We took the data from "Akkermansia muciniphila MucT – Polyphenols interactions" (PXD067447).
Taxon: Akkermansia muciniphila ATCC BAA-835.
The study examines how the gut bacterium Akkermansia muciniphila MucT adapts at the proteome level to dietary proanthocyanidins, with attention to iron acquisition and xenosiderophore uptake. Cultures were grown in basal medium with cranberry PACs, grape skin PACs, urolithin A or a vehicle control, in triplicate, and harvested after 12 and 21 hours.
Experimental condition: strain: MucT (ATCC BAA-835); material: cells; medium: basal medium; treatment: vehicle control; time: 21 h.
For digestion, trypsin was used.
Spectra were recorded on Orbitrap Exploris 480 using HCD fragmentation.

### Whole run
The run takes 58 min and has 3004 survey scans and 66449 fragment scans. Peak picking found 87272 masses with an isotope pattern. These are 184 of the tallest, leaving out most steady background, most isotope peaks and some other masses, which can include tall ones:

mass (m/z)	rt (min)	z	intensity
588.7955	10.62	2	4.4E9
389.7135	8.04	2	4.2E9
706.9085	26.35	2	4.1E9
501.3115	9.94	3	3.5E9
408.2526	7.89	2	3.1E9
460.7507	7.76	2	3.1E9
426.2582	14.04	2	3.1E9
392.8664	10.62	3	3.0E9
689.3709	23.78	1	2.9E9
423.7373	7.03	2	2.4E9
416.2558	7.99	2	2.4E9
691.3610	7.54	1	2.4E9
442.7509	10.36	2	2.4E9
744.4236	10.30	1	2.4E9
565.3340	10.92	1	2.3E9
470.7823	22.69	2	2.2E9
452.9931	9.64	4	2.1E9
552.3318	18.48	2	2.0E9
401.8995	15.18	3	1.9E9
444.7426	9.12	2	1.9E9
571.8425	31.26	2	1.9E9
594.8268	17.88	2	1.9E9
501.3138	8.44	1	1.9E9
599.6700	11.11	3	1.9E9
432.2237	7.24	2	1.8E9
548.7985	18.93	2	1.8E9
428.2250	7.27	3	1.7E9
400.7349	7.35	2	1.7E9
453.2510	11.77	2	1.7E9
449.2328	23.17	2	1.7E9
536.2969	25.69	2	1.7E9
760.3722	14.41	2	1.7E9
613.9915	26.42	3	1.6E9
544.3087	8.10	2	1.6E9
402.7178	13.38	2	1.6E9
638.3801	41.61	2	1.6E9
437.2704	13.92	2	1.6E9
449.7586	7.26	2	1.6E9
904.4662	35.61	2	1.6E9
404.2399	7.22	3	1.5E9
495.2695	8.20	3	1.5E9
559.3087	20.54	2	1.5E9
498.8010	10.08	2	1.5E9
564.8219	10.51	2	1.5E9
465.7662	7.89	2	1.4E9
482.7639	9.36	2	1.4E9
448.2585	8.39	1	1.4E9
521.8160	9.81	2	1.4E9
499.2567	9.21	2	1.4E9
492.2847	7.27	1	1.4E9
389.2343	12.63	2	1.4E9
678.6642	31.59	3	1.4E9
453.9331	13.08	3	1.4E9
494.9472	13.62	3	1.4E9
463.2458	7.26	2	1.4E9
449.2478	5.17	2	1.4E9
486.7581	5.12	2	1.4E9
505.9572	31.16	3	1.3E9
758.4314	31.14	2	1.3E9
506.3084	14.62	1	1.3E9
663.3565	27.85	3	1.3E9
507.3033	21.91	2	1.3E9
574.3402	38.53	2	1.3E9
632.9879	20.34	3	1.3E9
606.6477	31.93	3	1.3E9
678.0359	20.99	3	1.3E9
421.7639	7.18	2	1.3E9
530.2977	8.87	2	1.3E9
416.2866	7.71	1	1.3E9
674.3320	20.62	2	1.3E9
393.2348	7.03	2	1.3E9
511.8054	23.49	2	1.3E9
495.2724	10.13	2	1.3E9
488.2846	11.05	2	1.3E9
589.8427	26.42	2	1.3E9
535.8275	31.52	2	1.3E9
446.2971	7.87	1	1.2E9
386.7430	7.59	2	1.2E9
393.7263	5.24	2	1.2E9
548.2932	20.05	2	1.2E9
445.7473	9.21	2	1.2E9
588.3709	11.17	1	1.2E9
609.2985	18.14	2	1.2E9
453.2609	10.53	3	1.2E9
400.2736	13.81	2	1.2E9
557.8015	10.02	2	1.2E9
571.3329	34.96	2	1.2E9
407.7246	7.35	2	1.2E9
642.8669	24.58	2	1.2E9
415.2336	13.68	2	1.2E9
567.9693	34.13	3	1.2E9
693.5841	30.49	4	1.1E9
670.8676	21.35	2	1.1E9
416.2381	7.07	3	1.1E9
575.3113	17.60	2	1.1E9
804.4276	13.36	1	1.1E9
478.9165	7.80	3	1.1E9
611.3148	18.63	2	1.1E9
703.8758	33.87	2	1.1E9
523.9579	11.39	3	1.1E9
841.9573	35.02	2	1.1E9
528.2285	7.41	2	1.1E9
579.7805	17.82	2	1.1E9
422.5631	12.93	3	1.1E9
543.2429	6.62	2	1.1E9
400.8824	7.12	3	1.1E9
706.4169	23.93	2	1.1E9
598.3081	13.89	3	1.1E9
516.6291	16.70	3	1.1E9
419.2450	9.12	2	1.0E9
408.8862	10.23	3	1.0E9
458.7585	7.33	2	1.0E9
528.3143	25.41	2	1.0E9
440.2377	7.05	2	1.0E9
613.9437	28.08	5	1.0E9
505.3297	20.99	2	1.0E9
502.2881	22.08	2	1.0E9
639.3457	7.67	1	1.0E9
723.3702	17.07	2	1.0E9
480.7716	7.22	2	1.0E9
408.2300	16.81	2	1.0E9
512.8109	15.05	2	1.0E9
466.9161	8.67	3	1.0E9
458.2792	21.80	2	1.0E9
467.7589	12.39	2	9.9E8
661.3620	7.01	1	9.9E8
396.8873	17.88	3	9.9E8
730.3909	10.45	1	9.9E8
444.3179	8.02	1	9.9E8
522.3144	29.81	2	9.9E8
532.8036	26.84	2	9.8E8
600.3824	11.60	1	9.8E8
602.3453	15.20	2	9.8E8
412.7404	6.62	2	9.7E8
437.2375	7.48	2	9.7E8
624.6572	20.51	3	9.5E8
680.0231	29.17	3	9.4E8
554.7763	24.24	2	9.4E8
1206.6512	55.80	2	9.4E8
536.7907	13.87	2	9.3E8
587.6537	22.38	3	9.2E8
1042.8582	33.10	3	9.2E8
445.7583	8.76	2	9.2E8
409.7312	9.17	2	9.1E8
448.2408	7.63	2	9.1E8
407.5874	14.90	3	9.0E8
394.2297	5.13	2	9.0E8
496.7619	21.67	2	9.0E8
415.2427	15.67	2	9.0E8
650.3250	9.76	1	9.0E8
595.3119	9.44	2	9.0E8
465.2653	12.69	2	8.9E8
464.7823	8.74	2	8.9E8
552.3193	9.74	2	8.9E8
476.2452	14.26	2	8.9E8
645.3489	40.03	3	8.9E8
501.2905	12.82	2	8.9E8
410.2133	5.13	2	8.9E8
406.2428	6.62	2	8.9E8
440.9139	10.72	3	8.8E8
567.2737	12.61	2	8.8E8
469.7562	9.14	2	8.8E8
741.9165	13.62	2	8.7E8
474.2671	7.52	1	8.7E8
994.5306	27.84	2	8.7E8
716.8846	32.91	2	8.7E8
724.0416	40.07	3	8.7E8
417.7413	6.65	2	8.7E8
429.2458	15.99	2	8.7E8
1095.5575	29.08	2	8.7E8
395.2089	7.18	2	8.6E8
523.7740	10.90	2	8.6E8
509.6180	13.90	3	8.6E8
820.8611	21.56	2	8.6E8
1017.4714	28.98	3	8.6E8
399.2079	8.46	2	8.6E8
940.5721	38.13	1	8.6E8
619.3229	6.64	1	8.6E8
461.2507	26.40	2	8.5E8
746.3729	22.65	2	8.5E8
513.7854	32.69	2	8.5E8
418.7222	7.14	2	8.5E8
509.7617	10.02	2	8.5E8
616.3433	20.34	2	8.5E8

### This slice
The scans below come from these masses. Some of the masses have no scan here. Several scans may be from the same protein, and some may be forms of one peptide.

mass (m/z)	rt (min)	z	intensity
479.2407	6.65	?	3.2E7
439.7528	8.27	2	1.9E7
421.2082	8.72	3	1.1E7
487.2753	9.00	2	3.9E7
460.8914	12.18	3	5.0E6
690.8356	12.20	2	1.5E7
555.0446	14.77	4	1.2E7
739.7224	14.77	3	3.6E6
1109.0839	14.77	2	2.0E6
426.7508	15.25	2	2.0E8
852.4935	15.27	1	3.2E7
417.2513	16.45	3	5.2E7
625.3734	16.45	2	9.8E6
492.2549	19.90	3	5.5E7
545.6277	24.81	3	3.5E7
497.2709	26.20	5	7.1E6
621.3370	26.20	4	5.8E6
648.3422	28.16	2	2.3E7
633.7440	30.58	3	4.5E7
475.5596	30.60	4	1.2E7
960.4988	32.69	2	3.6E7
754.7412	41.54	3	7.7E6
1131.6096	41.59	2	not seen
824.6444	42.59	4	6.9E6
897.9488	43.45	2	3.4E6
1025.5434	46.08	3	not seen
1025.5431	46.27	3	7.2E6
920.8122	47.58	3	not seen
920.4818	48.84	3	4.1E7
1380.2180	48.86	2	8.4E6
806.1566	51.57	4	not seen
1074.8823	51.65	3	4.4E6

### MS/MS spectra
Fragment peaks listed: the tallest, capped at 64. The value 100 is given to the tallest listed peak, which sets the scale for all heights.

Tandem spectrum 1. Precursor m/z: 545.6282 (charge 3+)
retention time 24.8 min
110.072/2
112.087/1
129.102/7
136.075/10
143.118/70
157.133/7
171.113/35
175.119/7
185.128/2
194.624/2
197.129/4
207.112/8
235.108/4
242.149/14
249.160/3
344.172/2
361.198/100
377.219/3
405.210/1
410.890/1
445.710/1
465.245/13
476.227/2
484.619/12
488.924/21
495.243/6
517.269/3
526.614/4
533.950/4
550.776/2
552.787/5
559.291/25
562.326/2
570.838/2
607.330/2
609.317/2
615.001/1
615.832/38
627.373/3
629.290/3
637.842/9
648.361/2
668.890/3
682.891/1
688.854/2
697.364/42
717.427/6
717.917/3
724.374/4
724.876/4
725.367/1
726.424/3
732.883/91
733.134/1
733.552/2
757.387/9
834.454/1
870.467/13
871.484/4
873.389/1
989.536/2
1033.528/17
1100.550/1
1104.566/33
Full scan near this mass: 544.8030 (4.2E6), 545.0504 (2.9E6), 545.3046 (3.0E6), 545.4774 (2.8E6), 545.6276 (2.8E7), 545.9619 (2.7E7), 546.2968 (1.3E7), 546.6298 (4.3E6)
Best candidate: GLAYIKVREEDWR
Confidence: very high
Also possible: n/a
Source protein: Aspartate--tRNA(Asp/Asn) ligase (aspS, B2UKU7)
Peak labels:
immonium R-NH3	112.087
immonium Y	136.075
a2	143.118
internal-LA-CO	157.133
b2	171.113
y1	175.119
internal-LA	185.128
internal-AY-CO	207.112
internal-AY	235.108
b3	242.149
y2-NH3	344.172
y2	361.198
a4	377.219
b4	405.210
y6^2	445.710
y10^3	465.245
y3	476.227
y11^3	488.924
y7^2	495.243
y8-NH3^2	550.776
y8^2	559.291
y9^2	615.832
b11^2	637.842
y10-NH3^2	688.854
y10^2	697.364
y11-NH3^2	724.374
y11-NH3^2 iso1	724.876
y11^2	732.883
y6-NH3	873.389
y8-NH3	1100.550

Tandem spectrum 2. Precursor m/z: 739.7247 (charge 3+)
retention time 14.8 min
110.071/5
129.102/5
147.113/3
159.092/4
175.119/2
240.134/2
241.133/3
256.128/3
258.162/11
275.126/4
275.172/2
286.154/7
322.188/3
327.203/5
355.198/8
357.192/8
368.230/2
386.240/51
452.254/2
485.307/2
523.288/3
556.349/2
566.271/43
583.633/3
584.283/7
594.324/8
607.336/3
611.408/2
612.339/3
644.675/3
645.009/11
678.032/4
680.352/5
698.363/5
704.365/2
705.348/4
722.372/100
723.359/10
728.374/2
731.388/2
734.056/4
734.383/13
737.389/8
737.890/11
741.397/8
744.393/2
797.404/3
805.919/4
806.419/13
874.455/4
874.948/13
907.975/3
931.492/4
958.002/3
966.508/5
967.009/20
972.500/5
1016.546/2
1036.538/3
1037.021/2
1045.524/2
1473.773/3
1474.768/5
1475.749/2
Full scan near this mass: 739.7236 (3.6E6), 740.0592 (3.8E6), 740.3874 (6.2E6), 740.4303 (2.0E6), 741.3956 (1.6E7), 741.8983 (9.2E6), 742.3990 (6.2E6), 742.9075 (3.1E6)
Best candidate: WVAIHHPFTRPVKEDEQK
Confidence: high
Also possible: n/a
Source protein: Aspartate--tRNA(Asp/Asn) ligase (aspS, B2UKU7)
Peak labels:
immonium H	110.071
y1-H2O	129.102
y1	147.113
immonium W	159.092
a2	258.162
y2	275.172
b2	286.154
b3	357.192
b5	607.336
y16^3	644.675
y11-NH3^2	680.352
y12^2	737.389
y12^2 iso1	737.890
b6	744.393
y13-NH3^2	797.404
y13^2	805.919
y14^2	874.455
y16-NH3^2	958.002
y16^2	966.508
y8	972.500
y12	1473.773

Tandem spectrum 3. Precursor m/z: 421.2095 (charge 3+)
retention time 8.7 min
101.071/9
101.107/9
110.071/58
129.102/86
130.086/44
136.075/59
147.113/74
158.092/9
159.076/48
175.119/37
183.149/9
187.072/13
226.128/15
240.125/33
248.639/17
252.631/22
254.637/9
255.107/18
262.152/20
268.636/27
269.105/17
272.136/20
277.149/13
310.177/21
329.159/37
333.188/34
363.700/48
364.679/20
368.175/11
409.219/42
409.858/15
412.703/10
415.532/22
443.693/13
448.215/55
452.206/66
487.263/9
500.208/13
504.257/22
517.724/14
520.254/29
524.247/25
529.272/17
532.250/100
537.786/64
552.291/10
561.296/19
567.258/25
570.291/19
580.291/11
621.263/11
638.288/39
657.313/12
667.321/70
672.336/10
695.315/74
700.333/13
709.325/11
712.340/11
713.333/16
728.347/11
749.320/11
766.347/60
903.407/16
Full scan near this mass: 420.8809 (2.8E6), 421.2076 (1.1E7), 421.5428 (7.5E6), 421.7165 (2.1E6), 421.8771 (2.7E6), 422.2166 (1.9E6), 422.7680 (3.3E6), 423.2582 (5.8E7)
Best candidate: KVMHGANDFSR
Confidence: very high
Also possible: n/a
Source protein: Nicotinate-nucleotide--dimethylbenzimidazole phosphoribosyltransferase (cobT, B2UM55)
Peak labels:
a1	101.107
immonium H	110.071
y1-NH3	158.092
y1	175.119
b4-NH3^2	240.125
b4^2	248.639
y2	262.152
b5-NH3^2	268.636
b5^2	277.149
internal-VMH	368.175
y3	409.219
p-NH3^3	415.532
y8-NH3^2	443.693
y8^2	452.206
y9^2	517.724
y4	524.247
y10^2	567.258
y5-NH3	621.263
y5	638.288
y6	709.325
y7-NH3	749.320
y7	766.347
y8	903.407
Apparently also in the isolation window: IAHMVDR (2+), giving y4 520.254, b5 552.291, y5 657.313, b6 667.321, y6 728.347

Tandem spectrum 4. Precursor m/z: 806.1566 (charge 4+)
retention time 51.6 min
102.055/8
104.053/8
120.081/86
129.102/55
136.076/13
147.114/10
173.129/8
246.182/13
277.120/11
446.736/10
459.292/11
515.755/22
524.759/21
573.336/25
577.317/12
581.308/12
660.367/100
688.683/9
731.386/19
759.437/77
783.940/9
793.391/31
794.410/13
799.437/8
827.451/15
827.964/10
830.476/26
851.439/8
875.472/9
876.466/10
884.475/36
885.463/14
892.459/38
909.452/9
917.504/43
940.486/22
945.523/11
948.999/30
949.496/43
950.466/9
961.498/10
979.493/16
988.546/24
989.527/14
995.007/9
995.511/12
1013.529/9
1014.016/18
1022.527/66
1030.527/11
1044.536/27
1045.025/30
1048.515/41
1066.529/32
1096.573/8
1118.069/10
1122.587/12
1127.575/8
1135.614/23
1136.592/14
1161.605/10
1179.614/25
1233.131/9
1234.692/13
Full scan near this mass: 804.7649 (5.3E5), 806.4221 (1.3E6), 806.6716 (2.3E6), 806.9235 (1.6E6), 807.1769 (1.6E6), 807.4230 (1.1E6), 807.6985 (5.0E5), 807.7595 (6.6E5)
Best candidate: no reliable match

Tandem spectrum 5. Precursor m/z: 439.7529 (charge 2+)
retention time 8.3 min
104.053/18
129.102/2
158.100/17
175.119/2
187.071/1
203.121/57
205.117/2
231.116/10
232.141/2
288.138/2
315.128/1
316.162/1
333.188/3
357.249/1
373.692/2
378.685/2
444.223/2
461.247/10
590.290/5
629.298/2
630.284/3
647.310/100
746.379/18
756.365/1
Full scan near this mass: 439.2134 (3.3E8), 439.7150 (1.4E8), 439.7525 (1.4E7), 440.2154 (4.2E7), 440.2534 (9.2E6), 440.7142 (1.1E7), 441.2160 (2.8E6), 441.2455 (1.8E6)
Best candidate: no peptide assigned
Several fragments fit a peptide of similar m/z: MVGEQTGR (2+), giving y1 175.119, b2 231.116, y2 232.141, b3 288.138, y3 333.188, y4 461.247, y5 590.290, y6 647.310, y7 746.379

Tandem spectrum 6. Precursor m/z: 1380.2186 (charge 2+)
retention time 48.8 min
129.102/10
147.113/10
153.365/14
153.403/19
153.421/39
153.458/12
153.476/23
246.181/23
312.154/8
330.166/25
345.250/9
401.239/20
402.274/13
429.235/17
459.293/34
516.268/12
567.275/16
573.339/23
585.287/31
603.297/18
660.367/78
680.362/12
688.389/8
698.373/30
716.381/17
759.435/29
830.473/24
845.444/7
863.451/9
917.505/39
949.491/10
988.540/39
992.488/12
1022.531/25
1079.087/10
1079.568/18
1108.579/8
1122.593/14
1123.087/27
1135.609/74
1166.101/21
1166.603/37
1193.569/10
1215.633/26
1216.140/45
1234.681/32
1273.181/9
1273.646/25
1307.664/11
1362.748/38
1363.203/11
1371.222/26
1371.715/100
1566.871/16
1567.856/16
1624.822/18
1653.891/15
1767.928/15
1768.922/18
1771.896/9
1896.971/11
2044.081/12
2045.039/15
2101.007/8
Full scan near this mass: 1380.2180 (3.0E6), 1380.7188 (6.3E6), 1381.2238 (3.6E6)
Best candidate: LTDVSSIFENSGFKVFASAVSNGGVVK
Confidence: very high
Also possible: n/a
Source protein: Aspartate--tRNA(Asp/Asn) ligase (aspS, B2UKU7)
Peak labels:
y1-H2O	129.102
y1	147.113
y2	246.181
b3-H2O	312.154
b3	330.166
y3	345.250
a4	401.239
y4	402.274
b4	429.235
y5	459.293
b5	516.268
y6	573.339
b6-H2O	585.287
b6	603.297
y7	660.367
a7	688.389
b7-H2O	698.373
b7	716.381
y8	759.435
y9	830.473
b8-H2O	845.444
b8	863.451
y10	917.505
y11	988.540
b9	992.488
y20^2	1022.531
y22^2	1122.593
y22^2 iso1	1123.087
y12	1135.609
y23^2	1166.101
y23^2 iso1	1166.603
b11	1193.569
y24^2	1215.633
y24^2 iso1	1216.140
y13	1234.681
p-H2O^2	1371.222
p-NH3^2	1371.715
y16	1566.871
b15	1624.822
y17	1653.891
y18	1767.928
y18 iso1	1768.922
b16	1771.896
y19	1896.971

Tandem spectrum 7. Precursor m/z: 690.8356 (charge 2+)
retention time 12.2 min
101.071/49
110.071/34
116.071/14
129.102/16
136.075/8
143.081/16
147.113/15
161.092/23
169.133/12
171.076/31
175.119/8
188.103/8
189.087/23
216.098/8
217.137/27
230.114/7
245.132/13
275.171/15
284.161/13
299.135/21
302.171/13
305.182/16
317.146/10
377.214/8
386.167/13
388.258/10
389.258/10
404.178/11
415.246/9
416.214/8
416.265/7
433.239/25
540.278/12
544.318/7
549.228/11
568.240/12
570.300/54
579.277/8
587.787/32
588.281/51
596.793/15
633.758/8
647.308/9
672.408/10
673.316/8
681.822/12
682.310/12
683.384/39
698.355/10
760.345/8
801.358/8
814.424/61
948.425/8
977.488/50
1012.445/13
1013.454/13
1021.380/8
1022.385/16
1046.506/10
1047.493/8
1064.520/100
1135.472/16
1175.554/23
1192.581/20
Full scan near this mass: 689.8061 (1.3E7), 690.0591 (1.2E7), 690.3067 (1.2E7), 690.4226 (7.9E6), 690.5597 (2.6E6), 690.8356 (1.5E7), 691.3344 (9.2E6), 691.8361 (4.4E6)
Best candidate: STQSYMLHQGTK
Confidence: very high
Also possible: n/a
Source protein: Homoserine O-acetyltransferase (metXA, B2ULH3)
Peak labels:
immonium Q	101.071
immonium H	110.071
y1-H2O	129.102
immonium Y	136.075
y1	147.113
a2	161.092
b2-H2O	171.076
internal-QS-CO	188.103
b2	189.087
internal-QS	216.098
internal-ML-CO	217.137
internal-TQ	230.114
internal-ML	245.132
b3-H2O	299.135
y3	305.182
b3	317.146
b4-H2O	386.167
b4	404.178
y4-NH3	416.214
y4	433.239
b5-H2O	549.228
y5	570.300
y10-H2O^2	587.787
y10-NH3^2	588.281
y10^2	596.793
p-H2O^2	681.822
y6	683.384
y7	814.424
b8	948.425
y8	977.488
y9-H2O	1046.506
y9-NH3	1047.493
y9	1064.520
y10-NH3	1175.554
y10	1192.581
Apparently also in the isolation window: LRKCQNCGSSTPGHTACPNCGTYTTR (4+), giving y1 175.119, y3 377.214, y4 540.278, y7 801.358, y9 1012.445

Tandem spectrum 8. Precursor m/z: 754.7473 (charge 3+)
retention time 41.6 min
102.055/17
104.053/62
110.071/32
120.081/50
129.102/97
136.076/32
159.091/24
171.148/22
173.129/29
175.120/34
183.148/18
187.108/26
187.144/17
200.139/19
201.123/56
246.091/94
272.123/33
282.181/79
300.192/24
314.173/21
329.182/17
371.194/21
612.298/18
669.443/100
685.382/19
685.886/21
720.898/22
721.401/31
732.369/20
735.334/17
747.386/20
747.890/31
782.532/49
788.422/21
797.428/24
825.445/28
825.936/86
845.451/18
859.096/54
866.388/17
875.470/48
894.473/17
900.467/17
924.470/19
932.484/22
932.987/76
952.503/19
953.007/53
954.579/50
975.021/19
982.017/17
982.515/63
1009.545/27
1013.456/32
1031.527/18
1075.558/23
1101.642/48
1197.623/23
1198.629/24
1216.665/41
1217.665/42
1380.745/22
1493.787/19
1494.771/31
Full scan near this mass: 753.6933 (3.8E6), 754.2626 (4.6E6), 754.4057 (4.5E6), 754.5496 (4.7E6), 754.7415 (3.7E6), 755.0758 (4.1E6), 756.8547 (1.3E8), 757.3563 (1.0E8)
Best candidate: LSVVDVGVNYDFGDLPGLVKR
Confidence: high
Also possible: n/a
Source protein: Nicotinate-nucleotide--dimethylbenzimidazole phosphoribosyltransferase (cobT, B2UM55)
Peak labels:
immonium F	120.081
immonium Y	136.076
a2	173.129
y1	175.120
b2	201.123
internal-DVG	272.123
b3-H2O	282.181
b3	300.192
internal-VVD	314.173
internal-VDVG	371.194
y6	669.443
y13^2	747.386
y13^2 iso1	747.890
y7	782.532
y14-NH3^2	788.422
y15^2	825.445
y17^2	932.484
y9	954.579
y18^2	982.017
y10	1101.642
y11	1216.665
y11 iso1	1217.665
y13	1493.787

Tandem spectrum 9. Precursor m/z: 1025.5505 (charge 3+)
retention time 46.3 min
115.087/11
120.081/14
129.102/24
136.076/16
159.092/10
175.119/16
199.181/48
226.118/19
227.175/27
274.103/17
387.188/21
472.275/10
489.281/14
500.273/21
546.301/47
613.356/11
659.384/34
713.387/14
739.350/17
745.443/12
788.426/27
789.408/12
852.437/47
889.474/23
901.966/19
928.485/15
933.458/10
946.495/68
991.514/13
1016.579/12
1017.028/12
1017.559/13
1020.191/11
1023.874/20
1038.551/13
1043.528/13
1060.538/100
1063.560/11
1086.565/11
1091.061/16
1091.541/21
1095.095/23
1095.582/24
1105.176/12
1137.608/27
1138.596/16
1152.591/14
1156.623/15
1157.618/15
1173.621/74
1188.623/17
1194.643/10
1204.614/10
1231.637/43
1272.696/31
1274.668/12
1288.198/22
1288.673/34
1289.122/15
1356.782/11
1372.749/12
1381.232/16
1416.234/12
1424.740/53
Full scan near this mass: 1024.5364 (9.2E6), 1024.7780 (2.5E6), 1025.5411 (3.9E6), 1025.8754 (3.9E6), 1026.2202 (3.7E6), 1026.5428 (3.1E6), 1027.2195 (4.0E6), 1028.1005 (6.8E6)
Best candidate: LLSGELSADLRAQAYDVVLNGTELGGGSIR
Confidence: high
Also possible: n/a
Source protein: Aspartate--tRNA(Asp/Asn) ligase (aspS, B2UKU7)
Peak labels:
immonium Y	136.076
y1	175.119
a2	199.181
b2	227.175
internal-SGE	274.103
internal-LSGE	387.188
a5	472.275
y5	489.281
b5	500.273
y6	546.301
b6	613.356
y7	659.384
b14^2	713.387
y8	788.426
b16^2	852.437
y9	889.474
b17^2	901.966
y10-H2O	928.485
y10	946.495
y20^2	1038.551
y11	1060.538
y21-NH3^2	1086.565
y21^2	1095.095
y22^2	1152.591
y12	1173.621
y24^2	1231.637
y13	1272.696
y28^2	1424.740

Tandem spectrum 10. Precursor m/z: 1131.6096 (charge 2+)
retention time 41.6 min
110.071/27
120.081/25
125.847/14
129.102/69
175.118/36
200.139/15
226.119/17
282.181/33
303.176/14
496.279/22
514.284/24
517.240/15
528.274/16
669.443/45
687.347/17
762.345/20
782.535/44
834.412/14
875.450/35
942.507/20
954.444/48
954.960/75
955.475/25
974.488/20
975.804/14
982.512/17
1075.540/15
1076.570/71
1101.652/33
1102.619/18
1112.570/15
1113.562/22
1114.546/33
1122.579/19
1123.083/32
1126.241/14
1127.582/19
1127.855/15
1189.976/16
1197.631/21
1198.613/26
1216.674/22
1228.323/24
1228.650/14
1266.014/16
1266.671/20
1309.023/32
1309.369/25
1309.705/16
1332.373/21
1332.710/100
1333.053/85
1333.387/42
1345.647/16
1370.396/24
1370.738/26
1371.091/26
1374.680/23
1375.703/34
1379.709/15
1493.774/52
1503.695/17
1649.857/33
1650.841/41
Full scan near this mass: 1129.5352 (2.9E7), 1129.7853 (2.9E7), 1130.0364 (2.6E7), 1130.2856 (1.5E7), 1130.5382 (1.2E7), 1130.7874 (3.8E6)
Same neutral mass as scan 8, in a different charge state and at about the same time. The peaks in common include scan 8's y1, y6, y7, y10, y11 and y13.
Best candidate: LSVVDVGVNYDFGDLPGLVKR
Confidence: high
Also possible: n/a
Source protein: Nicotinate-nucleotide--dimethylbenzimidazole phosphoribosyltransferase (cobT, B2UM55)
Peak labels:
immonium F	120.081
y1	175.118
b3-H2O	282.181
b5-H2O	496.279
b5	514.284
y6	669.443
y7	782.535
y10	1101.652
p-NH3^2	1123.083
y11	1216.674
y12	1379.709
y13	1493.774
y15	1649.857

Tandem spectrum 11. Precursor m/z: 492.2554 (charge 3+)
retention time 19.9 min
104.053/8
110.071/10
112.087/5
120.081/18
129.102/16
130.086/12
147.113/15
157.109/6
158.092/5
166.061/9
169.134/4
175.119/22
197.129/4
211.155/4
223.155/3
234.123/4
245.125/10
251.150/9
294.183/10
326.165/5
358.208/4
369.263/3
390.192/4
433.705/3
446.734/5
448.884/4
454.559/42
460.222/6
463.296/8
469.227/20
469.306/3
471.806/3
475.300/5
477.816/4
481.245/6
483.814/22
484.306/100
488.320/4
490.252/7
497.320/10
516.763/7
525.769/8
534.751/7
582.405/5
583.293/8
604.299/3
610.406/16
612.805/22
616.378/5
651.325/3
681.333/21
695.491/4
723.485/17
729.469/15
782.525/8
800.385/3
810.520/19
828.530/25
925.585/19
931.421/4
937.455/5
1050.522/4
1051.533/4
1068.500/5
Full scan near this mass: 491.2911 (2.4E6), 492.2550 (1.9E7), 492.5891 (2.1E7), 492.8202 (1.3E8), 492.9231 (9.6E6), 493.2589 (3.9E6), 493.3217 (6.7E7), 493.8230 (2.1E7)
Best candidate: IHERDLQSAMFK
Confidence: very high
Also possible: n/a
Source protein: Aspartate--tRNA(Asp/Asn) ligase (aspS, B2UKU7)
Peak labels:
immonium M	104.053
immonium H	110.071
immonium R-NH3	112.087
immonium F	120.081
y1-H2O	129.102
y1-NH3	130.086
y1	147.113
a2	223.155
b2	251.150
y2	294.183
b5^2	326.165
b7^2	446.734
y11^3	454.559
b8-H2O^2	481.245
b8^2	490.252
b9-H2O^2	516.763
b9^2	525.769
y5	583.293
y10-NH3^2	604.299
y10^2	612.805
b5	651.325
y11^2	681.333
b9	1050.522
b9 iso1	1051.533
Apparently also in the isolation window: RVLQILSR (2+), giving y1 175.119, b3 369.263, y4 488.320, b4 497.320, b5 610.406, y5 616.378, b6 723.485, b7 810.520, y7 828.530

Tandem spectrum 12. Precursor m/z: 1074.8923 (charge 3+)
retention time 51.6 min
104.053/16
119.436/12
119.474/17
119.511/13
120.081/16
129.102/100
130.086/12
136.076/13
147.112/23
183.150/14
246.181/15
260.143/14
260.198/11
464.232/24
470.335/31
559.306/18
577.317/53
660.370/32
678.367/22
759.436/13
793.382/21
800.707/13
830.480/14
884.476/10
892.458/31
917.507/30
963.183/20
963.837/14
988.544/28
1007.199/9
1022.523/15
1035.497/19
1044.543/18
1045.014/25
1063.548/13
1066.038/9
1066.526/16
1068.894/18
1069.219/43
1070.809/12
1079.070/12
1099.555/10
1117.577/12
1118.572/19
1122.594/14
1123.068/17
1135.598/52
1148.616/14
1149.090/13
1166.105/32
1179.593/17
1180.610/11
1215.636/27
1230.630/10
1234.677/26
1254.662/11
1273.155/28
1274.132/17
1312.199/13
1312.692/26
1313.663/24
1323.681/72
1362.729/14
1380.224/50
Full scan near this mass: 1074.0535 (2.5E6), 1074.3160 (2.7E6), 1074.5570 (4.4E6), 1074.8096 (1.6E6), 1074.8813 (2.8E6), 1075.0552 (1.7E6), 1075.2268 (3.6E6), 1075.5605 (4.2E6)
Compared with scan 6, this peptide measures about 463.23 Da heavier. Shared peaks include scan 6's y10, y11, y12, y13, y20^2, y22^2, y23^2 and y24^2. Shifted by that mass: scan 6's b3 to 793.382 (b7 here), b4 to 892.458 (b8 here), b6 to 1066.526 (b10 here), b7 to 1179.593 (b11 here).
Best candidate: FGMKLTDVSSIFENSGFKVFASAVSNGGVVK
Confidence: very high
Also possible: n/a
Source protein: Aspartate--tRNA(Asp/Asn) ligase (aspS, B2UKU7)
Peak labels:
immonium M	104.053
immonium F	120.081
y1-H2O	129.102
y1-NH3	130.086
y1	147.112
y2	246.181
internal-MK	260.143
b4	464.232
b5-H2O	559.306
b5	577.317
y7	660.370
b6	678.367
y8	759.436
b7	793.382
y9	830.480
y18^2	884.476
b8	892.458
y10	917.507
y28^3	963.183
y11	988.544
y20^2	1022.523
b19^2	1044.543
b10	1066.526
p-H2O^3	1068.894
p-NH3^3	1069.219
y21^2	1079.070
y12-NH3	1118.572
y22^2	1122.594
y12	1135.598
y23^2	1166.105
b11	1179.593
y24^2	1215.636
y13	1234.677
y25^2	1273.155
y26^2	1323.681
y27^2	1380.224

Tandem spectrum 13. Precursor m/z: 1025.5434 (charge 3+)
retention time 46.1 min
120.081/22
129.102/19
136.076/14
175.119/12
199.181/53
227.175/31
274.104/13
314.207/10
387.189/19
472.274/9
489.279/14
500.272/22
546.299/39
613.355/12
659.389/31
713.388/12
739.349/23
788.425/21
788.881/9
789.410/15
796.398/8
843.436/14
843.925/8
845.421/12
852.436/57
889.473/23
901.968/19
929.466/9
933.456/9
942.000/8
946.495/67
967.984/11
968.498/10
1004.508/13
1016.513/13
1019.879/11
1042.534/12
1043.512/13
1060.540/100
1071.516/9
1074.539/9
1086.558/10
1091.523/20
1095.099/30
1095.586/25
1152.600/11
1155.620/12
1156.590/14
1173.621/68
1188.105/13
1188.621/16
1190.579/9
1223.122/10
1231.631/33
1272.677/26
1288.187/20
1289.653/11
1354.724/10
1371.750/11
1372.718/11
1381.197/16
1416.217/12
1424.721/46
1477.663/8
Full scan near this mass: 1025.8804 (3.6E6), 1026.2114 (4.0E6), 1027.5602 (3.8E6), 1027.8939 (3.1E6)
The same precursor as scan 9 and at about the same time. Shared peaks include scan 9's y10, y11, y12, y13, y21^2, y22^2, y24^2 and y28^2.
Best candidate: LLSGELSADLRAQAYDVVLNGTELGGGSIR
Confidence: very high
Also possible: n/a
Source protein: Aspartate--tRNA(Asp/Asn) ligase (aspS, B2UKU7)
Peak labels:
immonium Y	136.076
y1	175.119
a2	199.181
b2	227.175
internal-SGE	274.104
b3	314.207
internal-LSGE	387.189
a5	472.274
y5	489.279
b5	500.272
y6	546.299
b6	613.355
y7	659.389
b14^2	713.388
y8	788.425
b16-H2O^2	843.436
b16-NH3^2	843.925
b16^2	852.436
y9	889.473
b17^2	901.968
y10-NH3	929.466
y10	946.495
y11-H2O	1042.534
y11-NH3	1043.512
y11	1060.540
y21^2	1095.099
y22^2	1152.600
y12-NH3	1156.590
y12	1173.621
y23^2	1188.105
y24-NH3^2	1223.122
y24^2	1231.631
y13	1272.677
y25^2	1288.187
b13	1354.724
y14	1371.750
y27^2	1381.197
y28-NH3^2	1416.217
y28^2	1424.721

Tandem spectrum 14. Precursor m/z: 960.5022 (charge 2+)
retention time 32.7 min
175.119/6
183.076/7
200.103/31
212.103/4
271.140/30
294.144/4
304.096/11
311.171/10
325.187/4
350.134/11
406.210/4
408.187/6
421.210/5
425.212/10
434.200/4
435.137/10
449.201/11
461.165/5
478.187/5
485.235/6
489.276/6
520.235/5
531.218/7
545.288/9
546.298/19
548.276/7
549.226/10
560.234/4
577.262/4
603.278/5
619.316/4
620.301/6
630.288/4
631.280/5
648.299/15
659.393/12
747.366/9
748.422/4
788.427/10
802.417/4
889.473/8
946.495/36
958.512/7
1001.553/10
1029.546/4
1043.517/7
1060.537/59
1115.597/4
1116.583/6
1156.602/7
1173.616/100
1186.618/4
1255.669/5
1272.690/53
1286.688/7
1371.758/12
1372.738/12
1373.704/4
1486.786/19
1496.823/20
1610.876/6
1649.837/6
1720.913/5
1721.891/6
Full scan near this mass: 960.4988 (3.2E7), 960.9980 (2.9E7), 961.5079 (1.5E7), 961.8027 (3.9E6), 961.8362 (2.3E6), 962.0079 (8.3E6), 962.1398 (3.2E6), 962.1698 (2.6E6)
Compared with scan 13, this peptide measures about 1154.62 Da lighter. Recurring here: scan 13's y6, y8, y9, y10, y11, y12, y13 and y14. Shifted by that mass: scan 13's b13 to 200.103 (b2 here).
Best candidate: AQAYDVVLNGTELGGGSIR
Confidence: high
Also possible: n/a
Source protein: Aspartate--tRNA(Asp/Asn) ligase (aspS, B2UKU7)
Peak labels:
y1	175.119
b2-NH3	183.076
b2	200.103
b3	271.140
internal-AYD	350.134
a4	406.210
b4	434.200
internal-AYDV	449.201
y5	489.276
b5-H2O	531.218
y6	546.298
b5	549.226
a6	620.301
b6-H2O	630.288
b6	648.299
b7	747.366
y8	788.427
y9	889.473
y10	946.495
y11-NH3	1043.517
y11	1060.537
y12-NH3	1156.602
y12	1173.616
y13-NH3	1255.669
y13	1272.690
y14	1371.758
y15	1486.786
y16	1649.837
Apparently also in the isolation window: NPVNPLIGSAGVSAVPMAAR (2+), giving b2 212.103, b3 311.171, b4 425.212, y5 545.288, y10 958.512, y11 1029.546, y12 1116.583, y14 1286.688, y16 1496.823, y17 1610.876

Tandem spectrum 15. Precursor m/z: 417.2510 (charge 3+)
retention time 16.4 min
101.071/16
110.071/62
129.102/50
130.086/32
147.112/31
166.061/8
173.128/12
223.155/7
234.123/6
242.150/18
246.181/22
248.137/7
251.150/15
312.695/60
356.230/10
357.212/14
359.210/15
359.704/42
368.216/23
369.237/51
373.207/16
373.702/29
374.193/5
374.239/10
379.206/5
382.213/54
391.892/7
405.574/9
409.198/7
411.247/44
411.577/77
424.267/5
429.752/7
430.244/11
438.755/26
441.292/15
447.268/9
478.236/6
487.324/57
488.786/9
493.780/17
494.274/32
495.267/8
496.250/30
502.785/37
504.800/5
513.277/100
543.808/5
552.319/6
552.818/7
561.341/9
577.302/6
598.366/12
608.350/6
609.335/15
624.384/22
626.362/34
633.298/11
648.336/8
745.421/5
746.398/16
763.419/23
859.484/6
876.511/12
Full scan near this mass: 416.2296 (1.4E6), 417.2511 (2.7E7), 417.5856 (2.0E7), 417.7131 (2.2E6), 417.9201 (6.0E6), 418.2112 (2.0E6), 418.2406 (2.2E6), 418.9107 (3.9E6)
Best candidate: QLRDIHIQVK
Confidence: very high
Also possible: n/a
Source protein: Aspartate--tRNA(Asp/Asn) ligase (aspS, B2UKU7)
Peak labels:
a1	101.071
immonium H	110.071
y1-H2O	129.102
y1-NH3	130.086
y1	147.112
internal-IH-CO	223.155
b2	242.150
y2	246.181
b4-H2O^2	248.137
internal-IH	251.150
y5^2	312.695
y3-H2O	356.230
y3-NH3	357.212
y6^2	369.237
b6-H2O^2	373.207
b6-NH3^2	373.702
y3	374.239
internal-HIQ	379.206
b6^2	382.213
p-H2O^3	411.247
p-NH3^3	411.577
b7-H2O^2	429.752
b7-NH3^2	430.244
b7^2	438.755
y4	487.324
b8-H2O^2	493.780
b8-NH3^2	494.274
b4-H2O	495.267
b4-NH3	496.250
b8^2	502.785
y8^2	504.800
b4	513.277
b9-NH3^2	543.808
b9^2	552.319
b9^2 iso1	552.818
y9^2	561.341
a5	598.366
b5-H2O	608.350
b5-NH3	609.335
y5	624.384
b5	626.362
b6-NH3	746.398
b6	763.419
b7-NH3	859.484
b7	876.511

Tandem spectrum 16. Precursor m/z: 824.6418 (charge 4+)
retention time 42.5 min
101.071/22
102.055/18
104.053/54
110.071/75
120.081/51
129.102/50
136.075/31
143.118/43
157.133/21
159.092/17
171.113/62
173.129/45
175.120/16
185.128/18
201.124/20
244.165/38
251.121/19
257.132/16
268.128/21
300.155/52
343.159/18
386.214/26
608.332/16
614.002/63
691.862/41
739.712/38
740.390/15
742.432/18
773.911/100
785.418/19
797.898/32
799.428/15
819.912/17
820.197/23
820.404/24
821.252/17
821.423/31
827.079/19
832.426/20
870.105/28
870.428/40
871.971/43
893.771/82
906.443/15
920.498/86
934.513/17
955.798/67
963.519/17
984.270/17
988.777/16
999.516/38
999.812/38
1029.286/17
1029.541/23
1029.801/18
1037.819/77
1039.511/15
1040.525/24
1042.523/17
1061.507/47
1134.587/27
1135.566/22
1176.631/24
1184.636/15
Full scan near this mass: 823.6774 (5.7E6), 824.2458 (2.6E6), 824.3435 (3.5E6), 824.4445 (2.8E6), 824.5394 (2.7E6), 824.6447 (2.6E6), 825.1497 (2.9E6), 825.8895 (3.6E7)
Best candidate: IADMWAEFDIRDHTPDGTFQTALEGFRR
Confidence: high
Also possible: n/a
Source protein: Homoserine O-acetyltransferase (metXA, B2ULH3)
Peak labels:
immonium Q	101.071
immonium E	102.055
immonium M	104.053
immonium H	110.071
immonium F	120.081
a2	157.133
immonium W	159.092
y1	175.120
b2	185.128
b3	300.155
y12^2	691.862
y19^3	739.712
y14^2	797.898
y21^3	827.079
y22^3	870.105
y23^3	893.771
y24^3	955.798
y26^3	1037.819
y27^3	1061.507

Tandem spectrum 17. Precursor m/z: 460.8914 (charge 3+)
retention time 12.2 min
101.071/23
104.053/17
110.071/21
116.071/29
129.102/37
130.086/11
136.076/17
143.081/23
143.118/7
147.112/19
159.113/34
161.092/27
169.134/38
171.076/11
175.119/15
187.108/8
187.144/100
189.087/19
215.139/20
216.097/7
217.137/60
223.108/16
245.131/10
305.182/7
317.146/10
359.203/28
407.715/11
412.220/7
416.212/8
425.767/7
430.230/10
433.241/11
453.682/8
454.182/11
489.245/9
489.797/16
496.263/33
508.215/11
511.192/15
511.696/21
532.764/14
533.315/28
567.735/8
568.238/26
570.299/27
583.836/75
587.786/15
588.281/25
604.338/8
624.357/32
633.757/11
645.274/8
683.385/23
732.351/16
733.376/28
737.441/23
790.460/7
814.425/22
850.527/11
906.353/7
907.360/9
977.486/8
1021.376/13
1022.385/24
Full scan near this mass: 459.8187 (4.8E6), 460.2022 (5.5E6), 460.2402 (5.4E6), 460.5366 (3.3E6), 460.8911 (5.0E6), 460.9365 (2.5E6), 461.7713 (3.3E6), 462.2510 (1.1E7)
Same neutral mass as scan 7, at another charge and at about the same time. Shared peaks include that scan's b3, y1, y3, y4, y5, y6, y7 and y8.
Best candidate: STQSYMLHQGTK
Confidence: very high
Also possible: n/a
Source protein: Homoserine O-acetyltransferase (metXA, B2ULH3)
Peak labels:
immonium Q	101.071
immonium M	104.053
immonium H	110.071
y2-NH3^2	116.071
y1-H2O	129.102
y1-NH3	130.086
immonium Y	136.076
y1	147.112
a2	161.092
b2-H2O	171.076
b2	189.087
y3	305.182
b3	317.146
y7^2	407.715
y4-NH3	416.212
y4	433.241
y8^2	489.245
y9^2	532.764
y5	570.299
y10-H2O^2	587.786
y10-NH3^2	588.281
y6	683.385
y7	814.425
y8	977.486
Apparently also in the isolation window: TLTSGALIKHPSR (3+), giving y1 175.119, b2 215.139, y3 359.203, y4 496.263, y5 624.357, y6 737.441, y7 850.527

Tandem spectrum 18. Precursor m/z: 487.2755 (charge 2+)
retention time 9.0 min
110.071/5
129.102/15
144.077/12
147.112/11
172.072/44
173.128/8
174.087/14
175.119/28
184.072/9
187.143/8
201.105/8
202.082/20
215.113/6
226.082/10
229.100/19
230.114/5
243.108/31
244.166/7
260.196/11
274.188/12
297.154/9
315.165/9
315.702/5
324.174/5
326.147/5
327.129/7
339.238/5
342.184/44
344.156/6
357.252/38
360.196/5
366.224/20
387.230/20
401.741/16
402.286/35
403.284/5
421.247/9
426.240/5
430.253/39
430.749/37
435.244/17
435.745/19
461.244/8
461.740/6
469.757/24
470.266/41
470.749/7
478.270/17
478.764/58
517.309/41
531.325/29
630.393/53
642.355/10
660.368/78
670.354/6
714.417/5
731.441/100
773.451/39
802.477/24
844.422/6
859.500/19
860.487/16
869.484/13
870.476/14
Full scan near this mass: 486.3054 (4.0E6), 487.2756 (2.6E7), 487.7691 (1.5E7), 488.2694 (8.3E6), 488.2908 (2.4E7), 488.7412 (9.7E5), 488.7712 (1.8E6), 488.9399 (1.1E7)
Best candidate: NGATLDKVR
Confidence: very high
Also possible: n/a
Source protein: Homoserine O-acetyltransferase (metXA, B2ULH3)
Peak labels:
a2	144.077
b2	172.072
y1	175.119
a3	215.113
b3-NH3	226.082
internal-GAT	230.114
b3	243.108
y2	274.188
y5^2	315.702
b4-H2O	326.147
b4-NH3	327.129
b4	344.156
y6^2	366.224
y7^2	401.741
y3	402.286
y8-H2O^2	421.247
y8^2	430.253
p-H2O^2	478.270
p-NH3^2	478.764
y4	517.309
y5	630.393
y6-NH3	714.417
y6	731.441
y7	802.477
y8	859.500

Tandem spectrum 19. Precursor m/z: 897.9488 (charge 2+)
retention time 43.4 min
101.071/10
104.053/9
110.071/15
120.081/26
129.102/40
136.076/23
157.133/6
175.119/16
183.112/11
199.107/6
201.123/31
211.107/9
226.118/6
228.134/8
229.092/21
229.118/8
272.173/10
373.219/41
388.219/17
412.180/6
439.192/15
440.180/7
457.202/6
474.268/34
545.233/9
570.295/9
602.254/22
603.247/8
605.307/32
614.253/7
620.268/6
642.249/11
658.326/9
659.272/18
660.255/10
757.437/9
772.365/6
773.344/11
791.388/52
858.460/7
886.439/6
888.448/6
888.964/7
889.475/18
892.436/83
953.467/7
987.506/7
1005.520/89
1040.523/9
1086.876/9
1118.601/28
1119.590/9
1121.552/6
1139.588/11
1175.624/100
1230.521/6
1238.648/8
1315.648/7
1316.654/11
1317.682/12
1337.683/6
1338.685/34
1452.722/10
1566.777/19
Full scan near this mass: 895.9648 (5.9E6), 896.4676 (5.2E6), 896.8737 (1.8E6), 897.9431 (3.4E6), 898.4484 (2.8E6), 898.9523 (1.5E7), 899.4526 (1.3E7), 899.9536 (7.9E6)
Best candidate: EVGGNYGLLTWMTPTR
Confidence: very high
Also possible: n/a
Source protein: Homoserine O-acetyltransferase (metXA, B2ULH3)
Peak labels:
immonium M	104.053
immonium Y	136.076
y1	175.119
internal-TP	199.107
a2	201.123
b2-H2O	211.107
internal-GGN	229.092
b2	229.118
y3	373.219
b5-H2O	439.192
b5-NH3	440.180
b5	457.202
y4	474.268
b6-H2O	602.254
b6-NH3	603.247
y5	605.307
b6	620.268
b7-H2O	659.272
b8-H2O	772.365
b8-NH3	773.344
y6	791.388
b9-NH3	886.439
y7	892.436
y8-H2O	987.506
y8	1005.520
y9	1118.601
y10	1175.624
y11	1338.685
y12	1452.722
y14	1566.777

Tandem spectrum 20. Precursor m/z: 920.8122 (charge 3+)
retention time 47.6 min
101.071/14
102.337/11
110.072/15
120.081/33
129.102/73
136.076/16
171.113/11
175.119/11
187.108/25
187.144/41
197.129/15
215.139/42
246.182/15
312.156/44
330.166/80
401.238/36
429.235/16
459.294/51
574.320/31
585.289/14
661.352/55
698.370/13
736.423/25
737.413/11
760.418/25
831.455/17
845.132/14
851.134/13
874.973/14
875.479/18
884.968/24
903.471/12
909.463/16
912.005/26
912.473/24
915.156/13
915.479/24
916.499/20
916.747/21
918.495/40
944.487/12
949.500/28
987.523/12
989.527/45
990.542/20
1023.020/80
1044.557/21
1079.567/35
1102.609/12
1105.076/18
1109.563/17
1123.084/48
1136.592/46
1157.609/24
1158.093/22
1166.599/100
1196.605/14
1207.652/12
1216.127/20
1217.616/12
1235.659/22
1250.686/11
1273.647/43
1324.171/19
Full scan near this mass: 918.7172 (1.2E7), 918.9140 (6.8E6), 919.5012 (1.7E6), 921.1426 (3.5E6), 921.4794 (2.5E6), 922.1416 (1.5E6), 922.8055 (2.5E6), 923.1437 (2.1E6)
Relative to scan 6, the neutral mass is about 0.99 Da heavier. Recurring here: that scan's b3, b4, y2 and y5. Moved by the same mass: that scan's y6 to 574.320, y7 to 661.352, y8 to 760.418, y9 to 831.455, y10 to 918.495.
Best candidate: LTDVSSIFENSGFKVFASAVSN(+0.98)GGVVK
Confidence: very high
Also possible: n/a
Source protein: Aspartate--tRNA(Asp/Asn) ligase (aspS, B2UKU7)
Peak labels:
immonium F	120.081
y1-H2O	129.102
internal-AV	171.113
internal-VS	187.108
a2	187.144
b2-H2O	197.129
b2	215.139
y2	246.182
b3-H2O	312.156
b3	330.166
a4	401.238
b4	429.235
y5	459.294
y6	574.320
b6-H2O	585.289
y7	661.352
b7-H2O	698.370
y8	760.418
y9	831.455
y18^2	884.968
y10	918.495
y19^2	949.500
y11	989.527
y20^2	1023.020
y21^2	1079.567
y22^2	1123.084
y12	1136.592
y23-NH3^2	1158.093
y23^2	1166.599
y24^2	1216.127
y13	1235.659
y25^2	1273.647
y26^2	1324.171

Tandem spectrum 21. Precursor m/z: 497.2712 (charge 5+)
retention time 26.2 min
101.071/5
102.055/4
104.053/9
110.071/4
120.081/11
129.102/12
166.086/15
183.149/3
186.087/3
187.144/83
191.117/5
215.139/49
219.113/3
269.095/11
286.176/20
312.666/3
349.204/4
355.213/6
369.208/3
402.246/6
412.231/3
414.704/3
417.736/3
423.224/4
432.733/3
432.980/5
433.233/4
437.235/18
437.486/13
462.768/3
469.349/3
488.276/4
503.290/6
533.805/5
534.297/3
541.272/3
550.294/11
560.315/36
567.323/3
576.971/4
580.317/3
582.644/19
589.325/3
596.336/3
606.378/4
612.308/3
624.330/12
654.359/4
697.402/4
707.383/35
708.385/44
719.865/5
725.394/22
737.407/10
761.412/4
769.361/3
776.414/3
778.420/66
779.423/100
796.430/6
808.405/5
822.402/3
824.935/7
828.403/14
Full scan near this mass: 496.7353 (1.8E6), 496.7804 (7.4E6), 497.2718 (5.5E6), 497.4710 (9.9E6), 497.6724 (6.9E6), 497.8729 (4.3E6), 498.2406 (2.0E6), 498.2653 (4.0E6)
Best candidate: MNKLHIPPLDEQAAKAALEHQK
Confidence: very high
Also possible: n/a
Source protein: Nicotinate-nucleotide--dimethylbenzimidazole phosphoribosyltransferase (cobT, B2UM55)
Peak labels:
immonium Q	101.071
immonium E	102.055
immonium M	104.053
immonium H	110.071
y1-H2O	129.102
b5^2	312.666
b6^2	369.208
y3	412.231
b7^2	417.736
internal-PPLD	423.224
y8^2	462.768
y10^2	533.805
y4	541.272
y15^3	550.294
b10^2	580.317
y16^3	582.644
y11-NH3^2	589.325
a5	596.336
b5	624.330
y5	654.359
y6-H2O	707.383
y13^2	719.865
y6	725.394
b6	737.407
y14^2	776.414
y7-H2O	778.420
y7	796.430
y15^2	824.935
Apparently also in the isolation window: TLAFGTGGLR (2+), giving b2 215.139, b3 286.176, y4 402.246, y5 503.290, y6 560.315

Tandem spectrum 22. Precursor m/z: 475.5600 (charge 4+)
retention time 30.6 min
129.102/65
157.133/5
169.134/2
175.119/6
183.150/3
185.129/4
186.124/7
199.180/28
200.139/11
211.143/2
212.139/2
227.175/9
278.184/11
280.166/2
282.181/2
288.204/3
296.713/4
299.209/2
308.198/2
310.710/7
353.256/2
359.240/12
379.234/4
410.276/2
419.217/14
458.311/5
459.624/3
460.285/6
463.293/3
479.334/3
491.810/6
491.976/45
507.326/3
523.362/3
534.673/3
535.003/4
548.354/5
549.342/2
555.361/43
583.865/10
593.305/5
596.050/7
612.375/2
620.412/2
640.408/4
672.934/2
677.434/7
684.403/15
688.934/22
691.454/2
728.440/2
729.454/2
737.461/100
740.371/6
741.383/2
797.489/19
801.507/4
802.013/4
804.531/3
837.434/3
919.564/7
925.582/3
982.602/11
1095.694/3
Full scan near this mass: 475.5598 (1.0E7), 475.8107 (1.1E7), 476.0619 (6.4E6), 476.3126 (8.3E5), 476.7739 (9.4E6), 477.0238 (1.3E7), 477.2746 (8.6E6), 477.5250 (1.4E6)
Best candidate: ILAKPPLALGKLEPVAIR
Confidence: very high
Also possible: n/a
Source protein: Nicotinate-nucleotide--dimethylbenzimidazole phosphoribosyltransferase (cobT, B2UM55)
Peak labels:
internal-LA-CO	157.133
y1	175.119
internal-PL-CO	183.150
internal-LA	185.129
internal-GK	186.124
a2	199.180
internal-AK	200.139
internal-PL	211.143
b2	227.175
y5^2	278.184
internal-PLA	282.181
y2	288.204
internal-LGK	299.209
internal-PPL	308.198
b6^2	310.710
y3	359.240
internal-PPLA	379.234
internal-LAKP	410.276
y4	458.311
y13^3	459.624
y8^2	463.293
y9^2	491.810
y14^3	491.976
b5	523.362
y15^3	534.673
y15^3 iso1	535.003
internal-PPLALG	549.342
y5	555.361
y11^2	583.865
y17^3	596.050
b6	620.412
y12^2	640.408
b13^2	672.934
y6	684.403
y13^2	688.934
y14^2	737.461
y7	797.489
y15^2	801.507
y15^2 iso1	802.013
b8	804.531
y8	925.582
y9	982.602
y10	1095.694

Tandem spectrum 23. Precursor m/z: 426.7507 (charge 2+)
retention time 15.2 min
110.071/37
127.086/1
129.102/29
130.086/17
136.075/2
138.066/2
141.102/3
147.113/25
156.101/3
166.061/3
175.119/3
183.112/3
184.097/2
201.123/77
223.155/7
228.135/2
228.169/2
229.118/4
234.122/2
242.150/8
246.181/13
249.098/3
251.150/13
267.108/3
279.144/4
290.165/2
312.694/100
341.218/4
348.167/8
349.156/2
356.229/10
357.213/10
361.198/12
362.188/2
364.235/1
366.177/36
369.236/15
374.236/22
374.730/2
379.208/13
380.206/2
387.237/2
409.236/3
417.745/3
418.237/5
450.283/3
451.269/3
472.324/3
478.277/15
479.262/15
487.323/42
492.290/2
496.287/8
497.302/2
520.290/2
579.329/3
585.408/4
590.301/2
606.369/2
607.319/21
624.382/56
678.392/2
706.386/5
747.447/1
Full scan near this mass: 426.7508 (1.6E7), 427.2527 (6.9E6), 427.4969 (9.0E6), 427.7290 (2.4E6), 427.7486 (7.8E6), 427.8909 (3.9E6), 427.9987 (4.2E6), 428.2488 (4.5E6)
Compared with scan 15, the neutral mass is about 397.24 Da lighter. Recurring here: that scan's y1, y2, y3, y4, y5, y5^2 and y6^2. Moved by the same mass: scan 15's b5 to 229.118 (b2 here), b6 to 366.177 (b3 here), b7 to 479.262 (b4 here).
Best candidate: DIHIQVK
Confidence: very high
Also possible: n/a
Source protein: Aspartate--tRNA(Asp/Asn) ligase (aspS, B2UKU7)
Peak labels:
immonium H	110.071
y1-H2O	129.102
y1-NH3	130.086
y1	147.113
a2	201.123
internal-IH-CO	223.155
internal-QV	228.135
y2-H2O	228.169
b2	229.118
internal-IQ	242.150
y2	246.181
internal-IH	251.150
y5^2	312.694
internal-IQV	341.218
b3-H2O	348.167
y3-H2O	356.229
y3-NH3	357.213
internal-IHI	364.235
b3	366.177
y6^2	369.236
y3	374.236
internal-HIQ	379.208
p-H2O^2	417.745
p-NH3^2	418.237
a4	451.269
internal-HIQV	478.277
b4	479.262
y4	487.323
internal-IHIQ	492.290
b5	607.319
y5	624.382
a6	678.392
b6	706.386

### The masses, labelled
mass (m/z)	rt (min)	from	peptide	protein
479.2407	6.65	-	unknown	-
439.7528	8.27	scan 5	unknown	-
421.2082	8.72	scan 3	KVMHGANDFSR	cobT
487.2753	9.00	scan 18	NGATLDKVR	metXA
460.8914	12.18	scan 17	STQSYMLHQGTK	metXA
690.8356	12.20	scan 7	STQSYMLHQGTK	metXA
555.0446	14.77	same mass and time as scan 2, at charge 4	WVAIHHPFTRPVKEDEQK	aspS
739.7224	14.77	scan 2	WVAIHHPFTRPVKEDEQK	aspS
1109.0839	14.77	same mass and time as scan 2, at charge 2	WVAIHHPFTRPVKEDEQK	aspS
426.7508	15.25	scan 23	DIHIQVK	aspS
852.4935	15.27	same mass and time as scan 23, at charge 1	DIHIQVK	aspS
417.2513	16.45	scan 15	QLRDIHIQVK	aspS
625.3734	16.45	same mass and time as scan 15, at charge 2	QLRDIHIQVK	aspS
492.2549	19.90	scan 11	IHERDLQSAMFK	aspS
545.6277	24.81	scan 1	GLAYIKVREEDWR	aspS
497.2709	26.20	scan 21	MNKLHIPPLDEQAAKAALEHQK	cobT
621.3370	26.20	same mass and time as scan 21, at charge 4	MNKLHIPPLDEQAAKAALEHQK	cobT
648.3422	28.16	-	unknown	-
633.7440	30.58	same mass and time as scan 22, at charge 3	ILAKPPLALGKLEPVAIR	cobT
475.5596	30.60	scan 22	ILAKPPLALGKLEPVAIR	cobT
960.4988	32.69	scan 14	AQAYDVVLNGTELGGGSIR	aspS
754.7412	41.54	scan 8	LSVVDVGVNYDFGDLPGLVKR	cobT
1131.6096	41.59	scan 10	LSVVDVGVNYDFGDLPGLVKR	cobT
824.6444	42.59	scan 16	IADMWAEFDIRDHTPDGTFQTALEGFRR	metXA
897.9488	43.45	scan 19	EVGGNYGLLTWMTPTR	metXA
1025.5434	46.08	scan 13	LLSGELSADLRAQAYDVVLNGTELGGGSIR	aspS
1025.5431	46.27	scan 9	LLSGELSADLRAQAYDVVLNGTELGGGSIR	aspS
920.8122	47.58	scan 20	LTDVSSIFENSGFKVFASAVSN(+0.98)GGVVK	aspS
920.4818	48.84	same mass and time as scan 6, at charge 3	LTDVSSIFENSGFKVFASAVSNGGVVK	aspS
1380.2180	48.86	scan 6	LTDVSSIFENSGFKVFASAVSNGGVVK	aspS
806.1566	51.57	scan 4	unknown	-
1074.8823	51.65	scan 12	FGMKLTDVSSIFENSGFKVFASAVSNGGVVK	aspS

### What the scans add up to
- Scans 1, 2, 6, 9, 11, 12, 13, 14, 15, 20 and 23: 9 peptides of Aspartate--tRNA(Asp/Asn) ligase (aspS, B2UKU7). These scans cover residues 298-328, 357-369, 450-509 and 583-592 of its 597 residues.
- Scans 3, 8, 10, 21 and 22: 4 peptides of Nicotinate-nucleotide--dimethylbenzimidazole phosphoribosyltransferase (cobT, B2UM55). These scans cover residues 1-40 and 104-135 of its 346 residues.
- Scans 7, 16, 17, 18 and 19: 4 peptides of Homoserine O-acetyltransferase (metXA, B2ULH3). These scans cover residues 21-29, 247-274 and 287-314 of its 387 residues.